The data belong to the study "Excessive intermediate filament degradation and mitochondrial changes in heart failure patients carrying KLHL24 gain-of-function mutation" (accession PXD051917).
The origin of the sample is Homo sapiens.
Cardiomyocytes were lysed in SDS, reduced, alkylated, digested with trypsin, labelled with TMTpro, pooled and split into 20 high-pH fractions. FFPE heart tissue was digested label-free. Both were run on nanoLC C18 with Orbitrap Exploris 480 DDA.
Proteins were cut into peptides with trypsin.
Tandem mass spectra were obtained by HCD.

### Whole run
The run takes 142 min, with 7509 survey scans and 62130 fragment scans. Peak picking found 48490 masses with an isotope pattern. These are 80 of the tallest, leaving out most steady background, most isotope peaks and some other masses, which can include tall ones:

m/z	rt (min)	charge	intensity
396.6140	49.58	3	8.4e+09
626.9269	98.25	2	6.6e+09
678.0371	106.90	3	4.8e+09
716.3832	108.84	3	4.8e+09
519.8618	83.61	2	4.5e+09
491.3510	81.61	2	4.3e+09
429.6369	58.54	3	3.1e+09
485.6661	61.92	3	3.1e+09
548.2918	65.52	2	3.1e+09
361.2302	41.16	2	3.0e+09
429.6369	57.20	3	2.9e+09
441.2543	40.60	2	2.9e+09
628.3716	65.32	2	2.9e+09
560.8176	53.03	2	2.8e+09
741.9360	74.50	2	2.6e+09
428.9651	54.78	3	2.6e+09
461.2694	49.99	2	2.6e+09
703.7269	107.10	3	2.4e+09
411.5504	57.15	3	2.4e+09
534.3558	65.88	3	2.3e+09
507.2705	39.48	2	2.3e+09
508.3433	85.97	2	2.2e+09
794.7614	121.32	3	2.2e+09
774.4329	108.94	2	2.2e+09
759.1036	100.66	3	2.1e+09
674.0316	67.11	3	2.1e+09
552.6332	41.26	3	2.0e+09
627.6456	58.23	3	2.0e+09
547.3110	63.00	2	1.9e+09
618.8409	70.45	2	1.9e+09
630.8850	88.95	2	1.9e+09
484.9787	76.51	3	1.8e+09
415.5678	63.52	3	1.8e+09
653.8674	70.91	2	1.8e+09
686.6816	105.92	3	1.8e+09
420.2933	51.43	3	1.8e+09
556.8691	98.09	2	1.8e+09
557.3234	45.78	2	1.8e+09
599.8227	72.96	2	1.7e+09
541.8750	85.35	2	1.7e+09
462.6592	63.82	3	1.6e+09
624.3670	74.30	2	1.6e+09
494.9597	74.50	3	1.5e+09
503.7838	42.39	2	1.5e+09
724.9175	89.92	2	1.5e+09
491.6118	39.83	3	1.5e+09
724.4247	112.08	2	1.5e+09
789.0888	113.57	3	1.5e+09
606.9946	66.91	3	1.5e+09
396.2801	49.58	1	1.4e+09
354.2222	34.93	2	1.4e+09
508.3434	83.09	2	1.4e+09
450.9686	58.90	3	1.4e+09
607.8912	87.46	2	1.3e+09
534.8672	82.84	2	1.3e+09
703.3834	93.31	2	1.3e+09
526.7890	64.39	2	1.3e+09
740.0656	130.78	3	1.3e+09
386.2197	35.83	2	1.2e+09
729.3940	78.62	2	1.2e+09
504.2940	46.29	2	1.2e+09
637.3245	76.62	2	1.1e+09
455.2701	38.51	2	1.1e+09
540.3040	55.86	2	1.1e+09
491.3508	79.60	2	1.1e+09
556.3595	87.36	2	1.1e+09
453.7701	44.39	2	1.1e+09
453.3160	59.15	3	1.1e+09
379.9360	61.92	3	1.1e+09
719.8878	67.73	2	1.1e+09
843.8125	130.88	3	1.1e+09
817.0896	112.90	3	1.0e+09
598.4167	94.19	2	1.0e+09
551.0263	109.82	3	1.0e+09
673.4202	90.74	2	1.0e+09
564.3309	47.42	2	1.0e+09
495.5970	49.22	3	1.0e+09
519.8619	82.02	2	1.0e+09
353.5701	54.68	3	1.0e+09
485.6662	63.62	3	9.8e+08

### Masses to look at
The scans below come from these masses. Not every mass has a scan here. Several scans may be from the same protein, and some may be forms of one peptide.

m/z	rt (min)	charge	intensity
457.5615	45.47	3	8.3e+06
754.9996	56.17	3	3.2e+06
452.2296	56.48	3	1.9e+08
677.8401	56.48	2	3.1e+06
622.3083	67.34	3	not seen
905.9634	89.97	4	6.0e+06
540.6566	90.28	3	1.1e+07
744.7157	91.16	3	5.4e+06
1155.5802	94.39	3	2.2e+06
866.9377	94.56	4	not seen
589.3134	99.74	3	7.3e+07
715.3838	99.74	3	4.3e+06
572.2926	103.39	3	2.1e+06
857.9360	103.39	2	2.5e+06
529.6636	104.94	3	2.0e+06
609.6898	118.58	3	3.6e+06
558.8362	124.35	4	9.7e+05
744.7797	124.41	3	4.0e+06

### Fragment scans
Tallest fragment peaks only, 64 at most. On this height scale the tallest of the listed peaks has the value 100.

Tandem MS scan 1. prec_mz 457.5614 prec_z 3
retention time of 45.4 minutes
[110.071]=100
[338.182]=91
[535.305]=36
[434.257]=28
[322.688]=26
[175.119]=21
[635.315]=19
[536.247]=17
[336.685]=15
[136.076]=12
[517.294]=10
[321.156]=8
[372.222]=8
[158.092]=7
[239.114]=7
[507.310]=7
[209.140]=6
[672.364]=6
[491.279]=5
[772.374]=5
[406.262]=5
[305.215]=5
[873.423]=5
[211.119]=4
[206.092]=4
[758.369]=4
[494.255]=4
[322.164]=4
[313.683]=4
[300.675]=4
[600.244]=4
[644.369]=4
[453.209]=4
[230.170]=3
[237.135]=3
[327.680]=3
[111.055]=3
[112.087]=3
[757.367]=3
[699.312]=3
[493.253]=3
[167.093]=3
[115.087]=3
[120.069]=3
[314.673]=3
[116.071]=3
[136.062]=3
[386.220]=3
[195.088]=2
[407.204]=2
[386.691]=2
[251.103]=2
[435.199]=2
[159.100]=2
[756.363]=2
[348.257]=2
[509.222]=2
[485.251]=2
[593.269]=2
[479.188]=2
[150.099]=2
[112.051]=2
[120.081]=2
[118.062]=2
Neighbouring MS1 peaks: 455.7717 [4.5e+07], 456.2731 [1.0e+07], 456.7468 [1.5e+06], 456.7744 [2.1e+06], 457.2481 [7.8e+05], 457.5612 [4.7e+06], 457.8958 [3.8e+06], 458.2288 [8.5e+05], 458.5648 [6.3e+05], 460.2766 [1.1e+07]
Ions assigned: y1 175.119, y2 338.182, y3 453.209, y4 600.244, y5 699.312, b1 434.257, b2 535.305, b3 672.364, b3²⁺ 336.685, b4²⁺ 386.220, y1-NH3 158.092, y2-NH3 321.156, y3-H2O 435.199, y4-CH4SO 536.247, y5-CH4SO 635.315, y6-CH4SO 772.374, y7-CH4SO 873.423, b2-H2O 517.294, b3-H2O²⁺ 327.680, a1 406.262, a2 507.310, a3 644.369, int HV-CO 209.140, int TH-CO 211.119, int HV 237.135, int TH 239.114, imm H 110.071, imm R-NH3 112.087, imm Y 136.076, cleaved tag 305.215
Proposed sequence: [TMTpro]-ETHVM[Oxidation]DYR (0.99)
From: Proteasome activator complex subunit 2 (PSME2, Q9UL46)

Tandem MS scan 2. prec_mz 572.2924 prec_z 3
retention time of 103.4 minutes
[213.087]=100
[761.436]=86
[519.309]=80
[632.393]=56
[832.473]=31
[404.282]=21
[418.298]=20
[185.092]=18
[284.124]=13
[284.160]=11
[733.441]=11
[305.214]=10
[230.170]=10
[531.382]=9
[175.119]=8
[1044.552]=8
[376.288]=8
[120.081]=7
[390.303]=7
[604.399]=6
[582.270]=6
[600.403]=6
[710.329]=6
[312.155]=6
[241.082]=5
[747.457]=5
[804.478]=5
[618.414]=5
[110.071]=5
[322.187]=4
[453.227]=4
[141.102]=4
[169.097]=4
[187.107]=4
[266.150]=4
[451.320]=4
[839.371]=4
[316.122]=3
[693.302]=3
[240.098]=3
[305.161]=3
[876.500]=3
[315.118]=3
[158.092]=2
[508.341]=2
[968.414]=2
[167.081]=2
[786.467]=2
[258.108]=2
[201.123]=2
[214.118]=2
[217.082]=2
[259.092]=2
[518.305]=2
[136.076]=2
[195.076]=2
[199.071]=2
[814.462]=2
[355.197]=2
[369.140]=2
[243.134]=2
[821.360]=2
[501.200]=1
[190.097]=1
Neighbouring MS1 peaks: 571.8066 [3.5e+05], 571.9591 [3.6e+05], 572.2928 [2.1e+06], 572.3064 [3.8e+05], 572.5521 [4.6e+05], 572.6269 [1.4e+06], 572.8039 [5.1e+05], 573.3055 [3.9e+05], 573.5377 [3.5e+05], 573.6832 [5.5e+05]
Ions assigned: y1 175.119, y2 322.187, y3 453.227, y4 582.270, y5 710.329, y6 839.371, y7 968.414, b1 418.298, b2 531.382, b3 618.414, b4 747.457, b5 876.500, y1-NH3 158.092, y2-NH3 305.161, y5-NH3 693.302, y6-H2O 821.360, b3-H2O 600.403, a1 390.303, imm F 120.081, cleaved tag 305.214
Proposed sequence: [TMTpro]-ILSEEEQEMFR (0.99)
From: Serine/threonine-protein kinase N2 (PKN2, Q16513)

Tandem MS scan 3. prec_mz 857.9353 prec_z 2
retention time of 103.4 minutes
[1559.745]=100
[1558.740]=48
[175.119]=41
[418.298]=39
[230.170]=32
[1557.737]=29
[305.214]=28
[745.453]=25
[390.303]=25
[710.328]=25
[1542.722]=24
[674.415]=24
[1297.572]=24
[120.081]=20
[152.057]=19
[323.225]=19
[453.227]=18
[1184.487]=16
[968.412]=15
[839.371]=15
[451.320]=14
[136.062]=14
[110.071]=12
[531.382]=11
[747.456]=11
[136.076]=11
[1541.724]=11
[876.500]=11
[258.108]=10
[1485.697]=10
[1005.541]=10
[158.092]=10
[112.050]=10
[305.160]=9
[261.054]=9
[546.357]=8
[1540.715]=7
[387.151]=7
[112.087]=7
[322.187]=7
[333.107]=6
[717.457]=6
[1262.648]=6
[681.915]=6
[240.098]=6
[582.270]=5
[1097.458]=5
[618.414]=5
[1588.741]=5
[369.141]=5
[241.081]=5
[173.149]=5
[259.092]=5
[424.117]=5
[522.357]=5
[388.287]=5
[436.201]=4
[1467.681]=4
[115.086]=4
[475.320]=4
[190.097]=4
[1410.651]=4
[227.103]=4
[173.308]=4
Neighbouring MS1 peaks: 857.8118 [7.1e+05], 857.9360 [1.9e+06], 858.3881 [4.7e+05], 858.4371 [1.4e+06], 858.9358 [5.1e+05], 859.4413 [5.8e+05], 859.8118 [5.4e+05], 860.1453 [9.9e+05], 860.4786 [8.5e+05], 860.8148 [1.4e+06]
Same neutral mass as scan 2, at another charge and at about the same time. The peaks in common include that scan's b5, y1, y2, y3, y4, y5, y6 and y7.
Ions assigned: y1 175.119, y2 322.187, y3 453.227, y4 582.270, y5 710.328, y6 839.371, y7 968.412, y8 1097.458, y9 1184.487, y10 1297.572, b1 418.298, b2 531.382, b3 618.414, b4 747.456, b5 876.500, b6 1005.541, b8 1262.648, y1-NH3 158.092, y2-NH3 305.160, y3-NH3 436.201, a1 390.303, int EEQ-H2O 369.141, int EEQ 387.151, imm R-NH3 112.087, imm F 120.081, cleaved tag 305.214
Proposed sequence: [TMTpro]-ILSEEEQEMFR (0.99)
From: Serine/threonine-protein kinase N2 (PKN2, Q16513)

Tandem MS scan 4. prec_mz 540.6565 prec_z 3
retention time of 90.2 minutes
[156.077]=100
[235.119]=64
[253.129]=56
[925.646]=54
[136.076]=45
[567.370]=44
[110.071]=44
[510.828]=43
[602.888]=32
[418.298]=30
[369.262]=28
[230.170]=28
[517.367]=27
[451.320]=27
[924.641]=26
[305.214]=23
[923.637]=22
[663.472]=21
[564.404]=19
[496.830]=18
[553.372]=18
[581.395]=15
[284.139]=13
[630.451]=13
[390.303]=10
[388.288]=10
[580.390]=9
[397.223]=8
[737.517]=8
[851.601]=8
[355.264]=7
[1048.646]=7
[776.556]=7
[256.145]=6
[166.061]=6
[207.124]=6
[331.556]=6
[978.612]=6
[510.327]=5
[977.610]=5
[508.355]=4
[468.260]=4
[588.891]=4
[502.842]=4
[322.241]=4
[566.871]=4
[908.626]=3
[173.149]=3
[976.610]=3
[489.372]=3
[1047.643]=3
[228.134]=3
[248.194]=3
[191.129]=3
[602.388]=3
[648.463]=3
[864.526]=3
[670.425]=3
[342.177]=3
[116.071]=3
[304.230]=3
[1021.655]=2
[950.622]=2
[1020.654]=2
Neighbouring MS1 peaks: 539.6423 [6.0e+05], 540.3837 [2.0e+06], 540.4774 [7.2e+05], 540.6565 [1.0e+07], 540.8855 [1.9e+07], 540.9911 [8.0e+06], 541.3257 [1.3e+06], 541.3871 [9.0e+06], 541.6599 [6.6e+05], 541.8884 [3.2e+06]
Ions assigned: y1 156.077, y2 253.129, b1 737.517, b1²⁺ 369.262, b3 1020.654, b3²⁺ 510.828, b4²⁺ 567.370, b5²⁺ 602.888, y2-H2O 235.119, int PW-CO 256.145, int PW 284.139, int PWL 397.223, int PWLA 468.260, imm H 110.071, imm Y 136.076, cleaved tag 305.214, b3+i 1021.655
Proposed sequence: [TMTpro]-K[TMTpro]PWLAYPH (0.98)
From: Prenylcysteine oxidase 1 (PCYOX1, Q9UHG3)

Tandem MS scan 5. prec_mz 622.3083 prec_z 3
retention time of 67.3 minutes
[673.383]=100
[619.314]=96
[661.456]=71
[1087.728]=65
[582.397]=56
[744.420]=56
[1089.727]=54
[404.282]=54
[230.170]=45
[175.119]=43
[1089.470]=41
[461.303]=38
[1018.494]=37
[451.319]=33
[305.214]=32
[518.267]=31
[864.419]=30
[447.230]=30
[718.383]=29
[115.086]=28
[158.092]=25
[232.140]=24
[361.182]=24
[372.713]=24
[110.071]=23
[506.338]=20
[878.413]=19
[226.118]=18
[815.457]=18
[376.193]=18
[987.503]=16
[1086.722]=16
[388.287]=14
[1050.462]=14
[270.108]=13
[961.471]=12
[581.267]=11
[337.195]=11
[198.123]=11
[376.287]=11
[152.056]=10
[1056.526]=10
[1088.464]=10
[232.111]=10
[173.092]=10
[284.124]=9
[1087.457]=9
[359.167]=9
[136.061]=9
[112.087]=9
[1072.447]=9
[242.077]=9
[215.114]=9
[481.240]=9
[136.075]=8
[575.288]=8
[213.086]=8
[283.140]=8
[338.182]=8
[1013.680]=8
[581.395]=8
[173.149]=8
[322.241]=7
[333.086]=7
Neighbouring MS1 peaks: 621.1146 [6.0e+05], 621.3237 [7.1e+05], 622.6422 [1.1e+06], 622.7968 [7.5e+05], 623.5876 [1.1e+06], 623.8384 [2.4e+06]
Ions assigned: y1 175.119, y2 232.140, y4 376.193, y5 447.230, y6 518.267, y7 619.314, y8 718.383, y9 878.413, y11 1050.462, b1 404.282, b2 461.303, b4 673.383, b5 744.420, b6 815.457, b8 987.503, y1-NH3 158.092, y2-NH3 215.114, y4-NH3 359.167, a1 376.287, int TA 173.092, int PD 213.086, int GPD 270.108, int PDA 284.124, int GDC[Carbamidomethyl] 333.086, imm R-NH3 112.087, cleaved tag 305.214
Proposed sequence: [TMTpro]-VGPDAAGDC[Carbamidomethyl]VTAASGGR (0.99)
From: Inactive phospholipase C-like protein 1 (PLCL1, Q15111)

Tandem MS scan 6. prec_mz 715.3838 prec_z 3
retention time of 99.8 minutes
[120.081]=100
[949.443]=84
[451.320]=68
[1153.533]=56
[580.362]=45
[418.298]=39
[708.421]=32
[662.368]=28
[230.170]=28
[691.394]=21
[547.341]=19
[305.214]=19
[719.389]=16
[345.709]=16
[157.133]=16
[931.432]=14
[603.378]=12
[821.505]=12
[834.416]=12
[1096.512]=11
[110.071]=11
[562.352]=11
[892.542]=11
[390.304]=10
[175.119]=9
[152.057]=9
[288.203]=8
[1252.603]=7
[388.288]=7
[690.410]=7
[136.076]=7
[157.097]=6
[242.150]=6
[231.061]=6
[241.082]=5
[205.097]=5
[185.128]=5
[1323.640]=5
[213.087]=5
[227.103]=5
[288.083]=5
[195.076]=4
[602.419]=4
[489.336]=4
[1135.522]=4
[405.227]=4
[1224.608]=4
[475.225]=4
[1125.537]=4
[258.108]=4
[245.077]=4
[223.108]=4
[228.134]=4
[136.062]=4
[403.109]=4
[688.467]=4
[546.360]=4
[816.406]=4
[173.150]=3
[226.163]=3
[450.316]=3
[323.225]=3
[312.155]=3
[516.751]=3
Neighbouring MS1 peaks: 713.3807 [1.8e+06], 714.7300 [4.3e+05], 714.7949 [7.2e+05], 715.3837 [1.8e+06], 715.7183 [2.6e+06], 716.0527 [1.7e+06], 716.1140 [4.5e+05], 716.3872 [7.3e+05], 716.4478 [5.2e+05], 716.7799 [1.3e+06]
Ions assigned: y1 451.320, y1²⁺ 226.163, y2 580.362, y3 708.421, y4 821.505, y5 892.542, b1 418.298, b2 547.341, b3 662.368, b4 719.389, b5 834.416, b6 949.443, b7 1096.512, b8 1153.533, b9 1252.603, b10 1323.640, y2-H2O 562.352, y3-H2O 690.410, y3-NH3 691.394, y3-H2O²⁺ 345.709, b5-H2O 816.406, b6-H2O 931.432, b8-H2O 1135.522, a1 390.304, a8 1125.537, a9 1224.608, int GV 157.097, int AI-CO 157.133, int AI 185.128, int FG 205.097, int GVA 228.134, int N[Deamidated]D 231.061, int IQ 242.150, int ED 245.077, int QE 258.108, int DGN[Deamidated] 288.083, int DGN[Deamidated]D 403.109, imm F 120.081, cleaved tag 305.214
Proposed sequence: [TMTpro]-IEDGN[Deamidated]DFGVAIQEK[TMTpro] (0.99)
From: Proteasome activator complex subunit 2 (PSME2, Q9UL46)

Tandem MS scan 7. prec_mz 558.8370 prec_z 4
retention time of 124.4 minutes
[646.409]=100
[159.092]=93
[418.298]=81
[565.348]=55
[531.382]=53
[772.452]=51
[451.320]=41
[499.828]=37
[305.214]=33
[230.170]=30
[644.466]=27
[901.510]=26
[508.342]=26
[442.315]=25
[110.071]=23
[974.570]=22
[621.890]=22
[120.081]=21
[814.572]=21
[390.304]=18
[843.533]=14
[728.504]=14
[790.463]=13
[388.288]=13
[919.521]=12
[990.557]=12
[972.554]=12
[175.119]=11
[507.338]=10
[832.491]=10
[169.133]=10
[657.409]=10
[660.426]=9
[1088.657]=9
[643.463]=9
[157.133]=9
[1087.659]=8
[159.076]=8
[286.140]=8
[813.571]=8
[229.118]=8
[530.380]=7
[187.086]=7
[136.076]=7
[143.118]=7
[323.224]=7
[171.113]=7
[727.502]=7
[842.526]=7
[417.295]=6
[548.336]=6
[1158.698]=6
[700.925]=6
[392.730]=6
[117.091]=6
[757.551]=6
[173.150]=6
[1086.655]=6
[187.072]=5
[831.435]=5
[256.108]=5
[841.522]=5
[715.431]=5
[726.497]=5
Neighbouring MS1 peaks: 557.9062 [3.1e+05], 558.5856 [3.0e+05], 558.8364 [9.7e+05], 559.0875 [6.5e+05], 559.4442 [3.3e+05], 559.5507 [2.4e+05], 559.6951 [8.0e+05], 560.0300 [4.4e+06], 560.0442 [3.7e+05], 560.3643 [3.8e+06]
Ions assigned: y1 451.320, y2²⁺ 442.315, y3²⁺ 499.828, y4²⁺ 565.348, y5²⁺ 621.890, y6²⁺ 657.409, y7²⁺ 700.925, b1 418.298, b2 531.382, b3 646.409, b4 832.491, b5 919.521, b6 990.557, b5-H2O 901.510, b6-H2O 972.554, a1 390.304, int SA 159.076, int ID 229.118, int DK[TMTpro] 548.336, imm W 159.092, cleaved tag 305.214
Proposed sequence: [TMTpro]-LIDWSALMDK[TMTpro]K[TMTpro] (0.99)
From: Serine/threonine-protein kinase N2 (PKN2, Q16513)

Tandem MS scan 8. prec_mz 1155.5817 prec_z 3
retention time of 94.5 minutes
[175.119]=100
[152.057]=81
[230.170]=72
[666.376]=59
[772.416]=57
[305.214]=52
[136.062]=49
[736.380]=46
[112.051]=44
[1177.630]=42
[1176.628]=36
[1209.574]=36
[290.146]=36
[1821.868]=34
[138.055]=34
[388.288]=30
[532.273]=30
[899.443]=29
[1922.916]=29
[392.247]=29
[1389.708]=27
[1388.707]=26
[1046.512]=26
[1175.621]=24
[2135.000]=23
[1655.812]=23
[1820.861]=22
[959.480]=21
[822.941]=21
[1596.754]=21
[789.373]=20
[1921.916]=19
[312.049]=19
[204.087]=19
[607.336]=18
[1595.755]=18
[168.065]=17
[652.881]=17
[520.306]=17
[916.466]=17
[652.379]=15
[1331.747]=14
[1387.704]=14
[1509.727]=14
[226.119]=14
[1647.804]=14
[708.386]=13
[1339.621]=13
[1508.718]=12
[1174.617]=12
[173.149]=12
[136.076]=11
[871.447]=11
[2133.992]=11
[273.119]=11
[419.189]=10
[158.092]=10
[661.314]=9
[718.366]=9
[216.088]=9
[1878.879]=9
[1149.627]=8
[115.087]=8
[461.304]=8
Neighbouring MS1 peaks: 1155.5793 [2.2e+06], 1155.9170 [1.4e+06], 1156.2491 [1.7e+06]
Ions assigned: y1 175.119, y2 290.146, y3 419.189, y4 532.273, y5 661.314, y6 789.373, y8 959.480, y9 1046.512, y10 1209.574, y13 1508.718, y14 1595.755, y16 1820.861, y17 1921.916, y19 2133.992, b1 392.247, b2 520.306, b3 607.336, b4 736.380, b5 899.443, b6 1331.747, b6²⁺ 666.376, b8²⁺ 772.416, b9²⁺ 822.941, y1-NH3 158.092, y2-NH3 273.119, b4-H2O 718.366, a4 708.386, a5 871.447, int PQ 226.119, imm Y 136.076, cleaved tag 305.214, y13+i 1509.727, y14+i 1596.754, y16+i 1821.868, y17+i 1922.916, y19+i 2135.000
Proposed sequence: [TMTpro]-SQSEYK[TMTpro]PDTPQSGLEYSGIQELEDR (0.99)
From: Serine/threonine-protein kinase N2 (PKN2, Q16513)

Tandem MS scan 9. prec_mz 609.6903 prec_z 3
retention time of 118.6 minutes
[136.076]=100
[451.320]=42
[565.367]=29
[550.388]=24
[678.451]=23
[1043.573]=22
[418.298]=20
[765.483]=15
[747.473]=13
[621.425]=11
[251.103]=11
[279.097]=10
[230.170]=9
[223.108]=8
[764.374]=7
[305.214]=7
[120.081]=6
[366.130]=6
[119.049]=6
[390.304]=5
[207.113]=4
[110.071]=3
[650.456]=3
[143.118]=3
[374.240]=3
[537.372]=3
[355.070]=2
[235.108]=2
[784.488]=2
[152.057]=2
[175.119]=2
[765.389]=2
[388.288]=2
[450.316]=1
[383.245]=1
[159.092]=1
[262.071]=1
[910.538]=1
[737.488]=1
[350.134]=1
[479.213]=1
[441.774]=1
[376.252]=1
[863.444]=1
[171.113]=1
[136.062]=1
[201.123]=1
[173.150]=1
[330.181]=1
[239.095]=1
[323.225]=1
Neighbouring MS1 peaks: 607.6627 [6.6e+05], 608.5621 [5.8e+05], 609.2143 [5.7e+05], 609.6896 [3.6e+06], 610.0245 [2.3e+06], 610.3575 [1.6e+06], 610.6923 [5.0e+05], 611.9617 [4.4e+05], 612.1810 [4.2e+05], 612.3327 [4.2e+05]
Ions assigned: y1 451.320, y2 550.388, y3 621.425, y4 784.488, b1 418.298, b2 565.367, b3 678.451, b4 765.483, b6 1043.573, b4-H2O 747.473, b5-H2O 910.538, a1 390.304, a2 537.372, a3 650.456, a4 737.488, int AV-CO 143.118, int AV 171.113, int LS 201.123, int YA-CO 207.113, int SY-CO 223.108, int YA 235.108, int SY 251.103, int YD 279.097, int DYA 350.134, int SYD 366.130, int LSYD 479.213, imm F 120.081, imm Y 136.076, cleaved tag 305.214
Proposed sequence: [TMTpro]-LFLSYDYAVK[TMTpro] (0.99)
From: Prenylcysteine oxidase 1 (PCYOX1, Q9UHG3)

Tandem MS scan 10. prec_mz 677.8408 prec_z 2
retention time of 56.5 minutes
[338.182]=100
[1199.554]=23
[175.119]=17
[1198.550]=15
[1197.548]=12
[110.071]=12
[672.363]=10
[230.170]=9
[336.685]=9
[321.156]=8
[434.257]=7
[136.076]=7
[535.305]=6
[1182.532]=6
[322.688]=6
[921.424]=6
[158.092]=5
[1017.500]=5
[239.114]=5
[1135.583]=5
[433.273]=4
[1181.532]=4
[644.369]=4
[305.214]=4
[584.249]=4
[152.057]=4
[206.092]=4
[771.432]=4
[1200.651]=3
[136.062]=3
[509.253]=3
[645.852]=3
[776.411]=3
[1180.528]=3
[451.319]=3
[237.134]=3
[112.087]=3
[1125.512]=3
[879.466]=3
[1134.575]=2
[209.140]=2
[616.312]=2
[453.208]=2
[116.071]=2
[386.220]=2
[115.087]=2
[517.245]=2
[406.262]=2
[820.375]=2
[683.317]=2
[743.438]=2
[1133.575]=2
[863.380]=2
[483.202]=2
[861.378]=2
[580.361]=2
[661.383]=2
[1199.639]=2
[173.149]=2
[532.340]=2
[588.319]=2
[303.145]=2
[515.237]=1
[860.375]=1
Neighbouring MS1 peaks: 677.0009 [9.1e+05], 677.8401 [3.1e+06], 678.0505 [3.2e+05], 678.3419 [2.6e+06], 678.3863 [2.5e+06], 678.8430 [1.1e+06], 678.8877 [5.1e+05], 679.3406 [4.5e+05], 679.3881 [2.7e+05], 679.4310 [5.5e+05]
Relative to scan 1, the neutral mass is about 16.00 Da lighter. Recurring here: that scan's b1, b2, b3, b4²⁺, y1, y2 and y3. Shifted by that mass: that scan's y4 to 584.249, y5 to 683.317.
Ions assigned: y1 175.119, y2 338.182, y3 453.208, y4 584.249, y5 683.317, y6 820.375, y7 921.424, b1 434.257, b2 535.305, b3 672.363, b4 771.432, b4²⁺ 386.220, b6 1017.500, b6²⁺ 509.253, y1-NH3 158.092, y2-NH3 321.156, a1 406.262, a3 644.369, a4 743.438, int HV-CO 209.140, int HV 237.134, int TH 239.114, int HVMD 483.202, imm H 110.071, imm R-NH3 112.087, imm Y 136.076, cleaved tag 305.214
Proposed sequence: [TMTpro]-ETHVMDYR (0.99)
From: Proteasome activator complex subunit 2 (PSME2, Q9UL46)

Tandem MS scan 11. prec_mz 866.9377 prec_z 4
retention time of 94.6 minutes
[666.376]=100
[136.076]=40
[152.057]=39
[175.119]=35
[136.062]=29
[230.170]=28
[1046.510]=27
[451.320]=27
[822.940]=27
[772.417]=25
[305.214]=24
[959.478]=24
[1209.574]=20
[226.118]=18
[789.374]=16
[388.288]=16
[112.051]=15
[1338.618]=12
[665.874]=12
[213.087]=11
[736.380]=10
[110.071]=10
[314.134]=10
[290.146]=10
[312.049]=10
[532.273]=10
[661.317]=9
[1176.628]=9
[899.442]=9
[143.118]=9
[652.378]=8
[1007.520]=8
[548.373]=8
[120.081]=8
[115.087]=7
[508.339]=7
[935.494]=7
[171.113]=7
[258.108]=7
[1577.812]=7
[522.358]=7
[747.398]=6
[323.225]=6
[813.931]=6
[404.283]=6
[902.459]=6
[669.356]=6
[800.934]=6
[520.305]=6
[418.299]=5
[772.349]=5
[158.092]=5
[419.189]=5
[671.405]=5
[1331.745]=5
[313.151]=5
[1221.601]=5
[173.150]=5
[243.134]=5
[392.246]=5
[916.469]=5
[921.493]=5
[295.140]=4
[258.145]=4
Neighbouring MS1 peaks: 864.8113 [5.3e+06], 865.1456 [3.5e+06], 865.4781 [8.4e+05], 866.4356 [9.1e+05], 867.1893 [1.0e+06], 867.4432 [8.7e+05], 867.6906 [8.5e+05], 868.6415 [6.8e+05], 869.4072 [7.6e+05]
The same neutral mass as scan 8, at another charge and at about the same time. Recurring here: scan 8's y2, y3, y4, y5, y6, y8, y9 and y10.
Ions assigned: y1 175.119, y2 290.146, y3 419.189, y4 532.273, y5 661.317, y6 789.374, y7 902.459, y8 959.478, y9 1046.510, y10 1209.574, y11 1338.618, b1 392.246, b2 520.305, b4 736.380, b5 899.442, b6 1331.745, b6²⁺ 666.376, b8²⁺ 772.417, b9²⁺ 822.940, b11²⁺ 935.494, b13²⁺ 1007.520, y1-NH3 158.092, y6-NH3 772.349, b9-H2O²⁺ 813.931, int GL-CO 143.118, int GL 171.113, int PD 213.087, int PQ 226.118, int LE 243.134, int QE 258.108, int SGL 258.145, int PQS-H2O 295.140, int PQS 313.151, int PDT 314.134, imm Y 136.076, cleaved tag 305.214
Proposed sequence: [TMTpro]-SQSEYK[TMTpro]PDTPQSGLEYSGIQELEDR (0.99)
From: Serine/threonine-protein kinase N2 (PKN2, Q16513)

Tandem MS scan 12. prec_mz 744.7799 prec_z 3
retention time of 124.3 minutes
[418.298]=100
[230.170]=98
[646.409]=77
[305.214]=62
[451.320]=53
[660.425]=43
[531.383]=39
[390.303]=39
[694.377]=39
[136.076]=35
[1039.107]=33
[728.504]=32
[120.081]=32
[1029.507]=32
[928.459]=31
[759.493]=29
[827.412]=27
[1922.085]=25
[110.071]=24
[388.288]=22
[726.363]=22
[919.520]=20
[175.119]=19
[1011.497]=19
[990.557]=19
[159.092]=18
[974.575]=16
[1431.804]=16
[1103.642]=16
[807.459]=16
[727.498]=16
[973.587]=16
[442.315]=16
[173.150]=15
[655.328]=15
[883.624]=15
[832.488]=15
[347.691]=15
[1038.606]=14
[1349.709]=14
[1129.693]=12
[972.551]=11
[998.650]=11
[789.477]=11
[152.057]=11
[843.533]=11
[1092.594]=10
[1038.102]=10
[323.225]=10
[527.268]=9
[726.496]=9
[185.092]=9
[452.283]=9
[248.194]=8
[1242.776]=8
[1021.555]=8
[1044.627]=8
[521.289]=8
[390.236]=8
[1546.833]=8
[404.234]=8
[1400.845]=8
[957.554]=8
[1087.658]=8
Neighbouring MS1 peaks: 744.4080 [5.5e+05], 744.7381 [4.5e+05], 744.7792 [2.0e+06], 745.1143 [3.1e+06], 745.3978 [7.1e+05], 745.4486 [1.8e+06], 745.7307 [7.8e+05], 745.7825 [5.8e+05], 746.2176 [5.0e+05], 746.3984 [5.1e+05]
The same neutral mass as scan 7, in a different charge state and at about the same time. Shared peaks include that scan's b1, b2, b3, b4, b5, b6, y1 and y2²⁺.
Ions assigned: y1 451.320, y2 883.624, y2²⁺ 442.315, y3 998.650, y4 1129.693, y5 1242.776, y7 1400.845, b1 418.298, b2 531.383, b3 646.409, b4 832.488, b5 919.520, b6 990.557, b7 1103.642, b9 1349.709, b6-H2O 972.551, a1 390.303, imm W 159.092, cleaved tag 305.214
Proposed sequence: [TMTpro]-LIDWSALMDK[TMTpro]K[TMTpro] (0.99)
From: Serine/threonine-protein kinase N2 (PKN2, Q16513)

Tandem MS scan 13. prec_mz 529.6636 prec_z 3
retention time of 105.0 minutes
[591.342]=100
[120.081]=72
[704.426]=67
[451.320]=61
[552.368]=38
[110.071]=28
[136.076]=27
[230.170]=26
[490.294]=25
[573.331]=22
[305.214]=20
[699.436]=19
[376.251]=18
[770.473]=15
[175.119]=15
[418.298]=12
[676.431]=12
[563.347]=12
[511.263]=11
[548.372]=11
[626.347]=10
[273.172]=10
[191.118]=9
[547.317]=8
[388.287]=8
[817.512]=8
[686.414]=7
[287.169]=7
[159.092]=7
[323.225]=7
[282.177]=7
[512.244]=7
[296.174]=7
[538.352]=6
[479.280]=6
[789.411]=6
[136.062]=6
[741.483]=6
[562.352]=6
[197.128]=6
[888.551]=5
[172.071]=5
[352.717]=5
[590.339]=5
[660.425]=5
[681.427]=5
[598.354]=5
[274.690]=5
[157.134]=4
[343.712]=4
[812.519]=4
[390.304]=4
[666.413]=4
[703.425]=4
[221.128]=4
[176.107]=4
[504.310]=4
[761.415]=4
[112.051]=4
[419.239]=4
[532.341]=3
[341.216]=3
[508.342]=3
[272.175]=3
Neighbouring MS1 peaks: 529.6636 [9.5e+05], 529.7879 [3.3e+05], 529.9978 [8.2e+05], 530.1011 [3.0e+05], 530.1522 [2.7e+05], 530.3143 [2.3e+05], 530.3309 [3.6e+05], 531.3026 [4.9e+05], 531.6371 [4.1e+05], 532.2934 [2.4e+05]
Ions assigned: y1 451.320, y2 552.368, y3 699.436, y4 770.473, b1 376.251, b2 490.294, b3 591.342, b4 704.426, b5 817.512, b6 888.551, y3-H2O 681.427, y3-H2O²⁺ 341.216, b3-H2O 573.331, b4-H2O 686.414, a3 563.347, a4 676.431, imm F 120.081, cleaved tag 305.214
Proposed sequence: [TMTpro]-ANTLIAFTK[TMTpro] (0.99)
From: Mediator of RNA polymerase II transcription subunit 14 (MED14, O60244)

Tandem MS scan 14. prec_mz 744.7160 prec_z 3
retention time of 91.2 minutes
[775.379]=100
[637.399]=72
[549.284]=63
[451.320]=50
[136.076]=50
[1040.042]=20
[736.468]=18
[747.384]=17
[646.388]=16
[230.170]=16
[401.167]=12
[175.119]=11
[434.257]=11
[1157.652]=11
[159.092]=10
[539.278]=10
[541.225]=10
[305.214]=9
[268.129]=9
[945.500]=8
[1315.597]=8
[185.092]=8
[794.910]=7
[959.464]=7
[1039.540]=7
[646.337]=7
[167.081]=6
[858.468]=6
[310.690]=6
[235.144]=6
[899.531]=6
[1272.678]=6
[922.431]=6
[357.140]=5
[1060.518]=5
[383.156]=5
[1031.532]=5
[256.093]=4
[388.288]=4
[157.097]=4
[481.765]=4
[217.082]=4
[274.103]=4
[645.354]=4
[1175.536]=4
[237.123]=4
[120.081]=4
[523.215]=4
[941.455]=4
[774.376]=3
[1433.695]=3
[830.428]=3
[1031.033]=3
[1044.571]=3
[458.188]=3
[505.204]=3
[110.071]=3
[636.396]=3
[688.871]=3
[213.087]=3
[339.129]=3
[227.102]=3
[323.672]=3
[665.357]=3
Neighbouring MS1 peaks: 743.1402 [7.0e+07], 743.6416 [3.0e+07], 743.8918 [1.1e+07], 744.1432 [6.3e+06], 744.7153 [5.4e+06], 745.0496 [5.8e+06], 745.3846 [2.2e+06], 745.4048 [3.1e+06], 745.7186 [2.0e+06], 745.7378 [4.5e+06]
Ions assigned: y1 451.320, y2 637.399, y3 736.468, y4 899.531, b1 434.257, b2 549.284, b3 646.337, b4 775.379, b6 959.464, b7 1060.518, b8 1175.536, y2-NH3²⁺ 310.690, b6-H2O 941.455, b10-H2O 1315.597, a4 747.384, int PS-CO 157.097, int PS-H2O 167.081, int PS 185.092, int DP 213.087, int TD 217.082, int PE 227.102, int TDG-H2O 256.093, int TDG 274.103, int PSTD 401.167, int PSTDG 458.188, imm Y 136.076, imm W 159.092, cleaved tag 305.214
Proposed sequence: [TMTpro]-EDPEPSTDGTYVWK[TMTpro] (0.99)
From: Prenylcysteine oxidase 1 (PCYOX1, Q9UHG3)
Probable co-eluting peptide: [TMTpro]-GSLREDDLVSPDALSTVR/3 at m/z 745.40, with y1 175.119, y6 646.388, y8 858.468, y9 945.500, y10 1044.571, y11 1157.652, y12 1272.678

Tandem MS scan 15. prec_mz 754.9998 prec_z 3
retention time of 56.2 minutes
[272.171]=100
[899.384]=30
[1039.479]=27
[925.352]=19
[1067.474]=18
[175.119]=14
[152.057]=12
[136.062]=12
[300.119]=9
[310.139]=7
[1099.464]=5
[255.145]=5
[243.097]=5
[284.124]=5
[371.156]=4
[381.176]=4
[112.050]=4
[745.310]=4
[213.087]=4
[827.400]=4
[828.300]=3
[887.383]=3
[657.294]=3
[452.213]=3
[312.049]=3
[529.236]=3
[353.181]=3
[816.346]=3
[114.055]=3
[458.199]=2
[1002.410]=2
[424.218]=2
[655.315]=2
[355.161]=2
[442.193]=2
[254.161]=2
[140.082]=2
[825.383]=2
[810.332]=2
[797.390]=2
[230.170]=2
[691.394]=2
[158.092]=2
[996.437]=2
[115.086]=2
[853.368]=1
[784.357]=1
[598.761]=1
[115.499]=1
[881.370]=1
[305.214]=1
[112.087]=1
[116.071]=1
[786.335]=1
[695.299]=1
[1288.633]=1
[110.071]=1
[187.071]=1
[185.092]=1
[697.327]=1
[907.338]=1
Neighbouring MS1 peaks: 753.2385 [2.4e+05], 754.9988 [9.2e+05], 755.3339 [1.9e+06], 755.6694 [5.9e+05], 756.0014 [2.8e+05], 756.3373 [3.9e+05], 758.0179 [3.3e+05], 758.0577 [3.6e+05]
Ions assigned: y1 175.119, y2 272.171, y7 745.310, y8 816.346, y9 887.383, y10 1002.410, y11 1099.464, y12²⁺ 598.761, b1 114.055, b2 243.097, b3 300.119, b4 371.156, b5 442.193, b7 655.315, b8 784.357, b9 899.384, b10 996.437, b11 1067.474, y1-NH3 158.092, y2-H2O 254.161, y2-NH3 255.145, a11 1039.479, int DP-CO 185.092, int EG 187.071, int DP 213.087, int DPA 284.124, int PPD 310.139, int PDAA 355.161, int DPAP 381.176, int PPDAA 452.213, int GRED 458.199, imm R-NH3 112.087
Proposed sequence: [Acetyl]-AEGAAGREDPAPPDAAGGEDDPR (0.99)
From: Inactive phospholipase C-like protein 1 (PLCL1, Q15111)

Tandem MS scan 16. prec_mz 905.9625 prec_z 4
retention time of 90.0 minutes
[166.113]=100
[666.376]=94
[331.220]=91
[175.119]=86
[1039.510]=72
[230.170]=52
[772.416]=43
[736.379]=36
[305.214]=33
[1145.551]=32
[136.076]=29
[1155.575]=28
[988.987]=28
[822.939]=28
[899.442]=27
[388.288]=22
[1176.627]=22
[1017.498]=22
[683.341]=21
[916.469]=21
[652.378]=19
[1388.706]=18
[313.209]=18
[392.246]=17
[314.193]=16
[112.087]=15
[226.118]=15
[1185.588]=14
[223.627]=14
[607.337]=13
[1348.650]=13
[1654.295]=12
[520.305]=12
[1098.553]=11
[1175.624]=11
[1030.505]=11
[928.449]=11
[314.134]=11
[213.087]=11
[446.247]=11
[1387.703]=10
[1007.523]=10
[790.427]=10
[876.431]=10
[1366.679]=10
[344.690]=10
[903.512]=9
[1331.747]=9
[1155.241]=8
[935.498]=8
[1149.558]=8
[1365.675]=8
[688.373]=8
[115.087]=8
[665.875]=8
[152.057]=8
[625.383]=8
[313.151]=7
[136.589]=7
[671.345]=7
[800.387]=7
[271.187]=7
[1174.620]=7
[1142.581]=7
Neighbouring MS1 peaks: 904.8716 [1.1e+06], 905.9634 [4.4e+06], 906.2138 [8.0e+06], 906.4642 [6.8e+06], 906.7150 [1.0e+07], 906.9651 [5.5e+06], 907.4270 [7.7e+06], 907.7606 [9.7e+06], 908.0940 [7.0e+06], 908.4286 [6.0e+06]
Relative to scan 8, the neutral mass is about 156.10 Da heavier. Recurring here: that scan's b3, b4, b5, b6, b6²⁺, b8²⁺, b9²⁺ and y1. Moved by the same mass: that scan's y2 to 446.247 (y3 here), y4 to 688.373 (y5 here), y10 to 1365.675 (y11 here).
Ions assigned: y1 175.119, y2 331.220, y2²⁺ 166.113, y3 446.247, y3²⁺ 223.627, y5 688.373, y5²⁺ 344.690, y11 1365.675, y11²⁺ 683.341, y15²⁺ 876.431, y17²⁺ 988.987, y18²⁺ 1039.510, y20²⁺ 1145.551, b1 392.246, b2 520.305, b3 607.337, b4 736.379, b5 899.442, b6 1331.747, b6²⁺ 666.376, b8²⁺ 772.416, b9²⁺ 822.939, b11²⁺ 935.498, b13²⁺ 1007.523, y2-H2O 313.209, y2-NH3 314.193, y5-NH3 671.345, y6-NH3 800.387, y7-NH3 928.449, y9-NH3 1098.553, y10-NH3 1185.588, y11-NH3 1348.650, y18-H2O²⁺ 1030.505, int PD 213.087, int PQ 226.118, int PQS 313.151, int PDT 314.134, imm R-NH3 112.087, imm Y 136.076, cleaved tag 305.214, y11+i 1366.679
Proposed sequence: [TMTpro]-SQSEYK[TMTpro]PDTPQSGLEYSGIQELEDRR (0.99)
From: Serine/threonine-protein kinase N2 (PKN2, Q16513)

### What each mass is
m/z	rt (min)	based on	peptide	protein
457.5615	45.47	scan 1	[TMTpro]-ETHVM[Oxidation]DYR	PSME2
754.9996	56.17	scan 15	[Acetyl]-AEGAAGREDPAPPDAAGGEDDPR	PLCL1
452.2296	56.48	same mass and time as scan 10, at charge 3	[TMTpro]-ETHVMDYR	PSME2
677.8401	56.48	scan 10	[TMTpro]-ETHVMDYR	PSME2
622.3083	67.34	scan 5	[TMTpro]-VGPDAAGDC[Carbamidomethyl]VTAASGGR	PLCL1
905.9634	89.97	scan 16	[TMTpro]-SQSEYK[TMTpro]PDTPQSGLEYSGIQELEDRR	PKN2
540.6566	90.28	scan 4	[TMTpro]-K[TMTpro]PWLAYPH	PCYOX1
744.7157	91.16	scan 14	[TMTpro]-EDPEPSTDGTYVWK[TMTpro]	PCYOX1
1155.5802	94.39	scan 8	[TMTpro]-SQSEYK[TMTpro]PDTPQSGLEYSGIQELEDR	PKN2
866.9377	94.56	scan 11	[TMTpro]-SQSEYK[TMTpro]PDTPQSGLEYSGIQELEDR	PKN2
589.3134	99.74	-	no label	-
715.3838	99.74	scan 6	[TMTpro]-IEDGN[Deamidated]DFGVAIQEK[TMTpro]	PSME2
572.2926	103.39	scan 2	[TMTpro]-ILSEEEQEMFR	PKN2
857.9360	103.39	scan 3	[TMTpro]-ILSEEEQEMFR	PKN2
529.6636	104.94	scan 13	[TMTpro]-ANTLIAFTK[TMTpro]	MED14
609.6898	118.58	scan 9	[TMTpro]-LFLSYDYAVK[TMTpro]	PCYOX1
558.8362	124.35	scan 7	[TMTpro]-LIDWSALMDK[TMTpro]K[TMTpro]	PKN2
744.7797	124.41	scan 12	[TMTpro]-LIDWSALMDK[TMTpro]K[TMTpro]	PKN2

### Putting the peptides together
- Scans 1, 6 and 10: 2 peptides of Proteasome activator complex subunit 2 (PSME2, Q9UL46). These scans cover residues 132-145 and 181-188 of its 239 residues.
- Scans 2, 3, 7, 8, 11, 12 and 16: 4 peptides of Serine/threonine-protein kinase N2 (PKN2, Q16513). These scans cover residues 620-645, 918-928 and 965-975 of its 984 residues.
- Scans 4, 9 and 14: 3 peptides of Prenylcysteine oxidase 1 (PCYOX1, Q9UHG3). These scans cover residues 393-406 and 421-438 of its 505 residues.
- Scans 5 and 15: 2 peptides of Inactive phospholipase C-like protein 1 (PLCL1, Q15111). These scans cover residues 2-41 of its 1095 residues.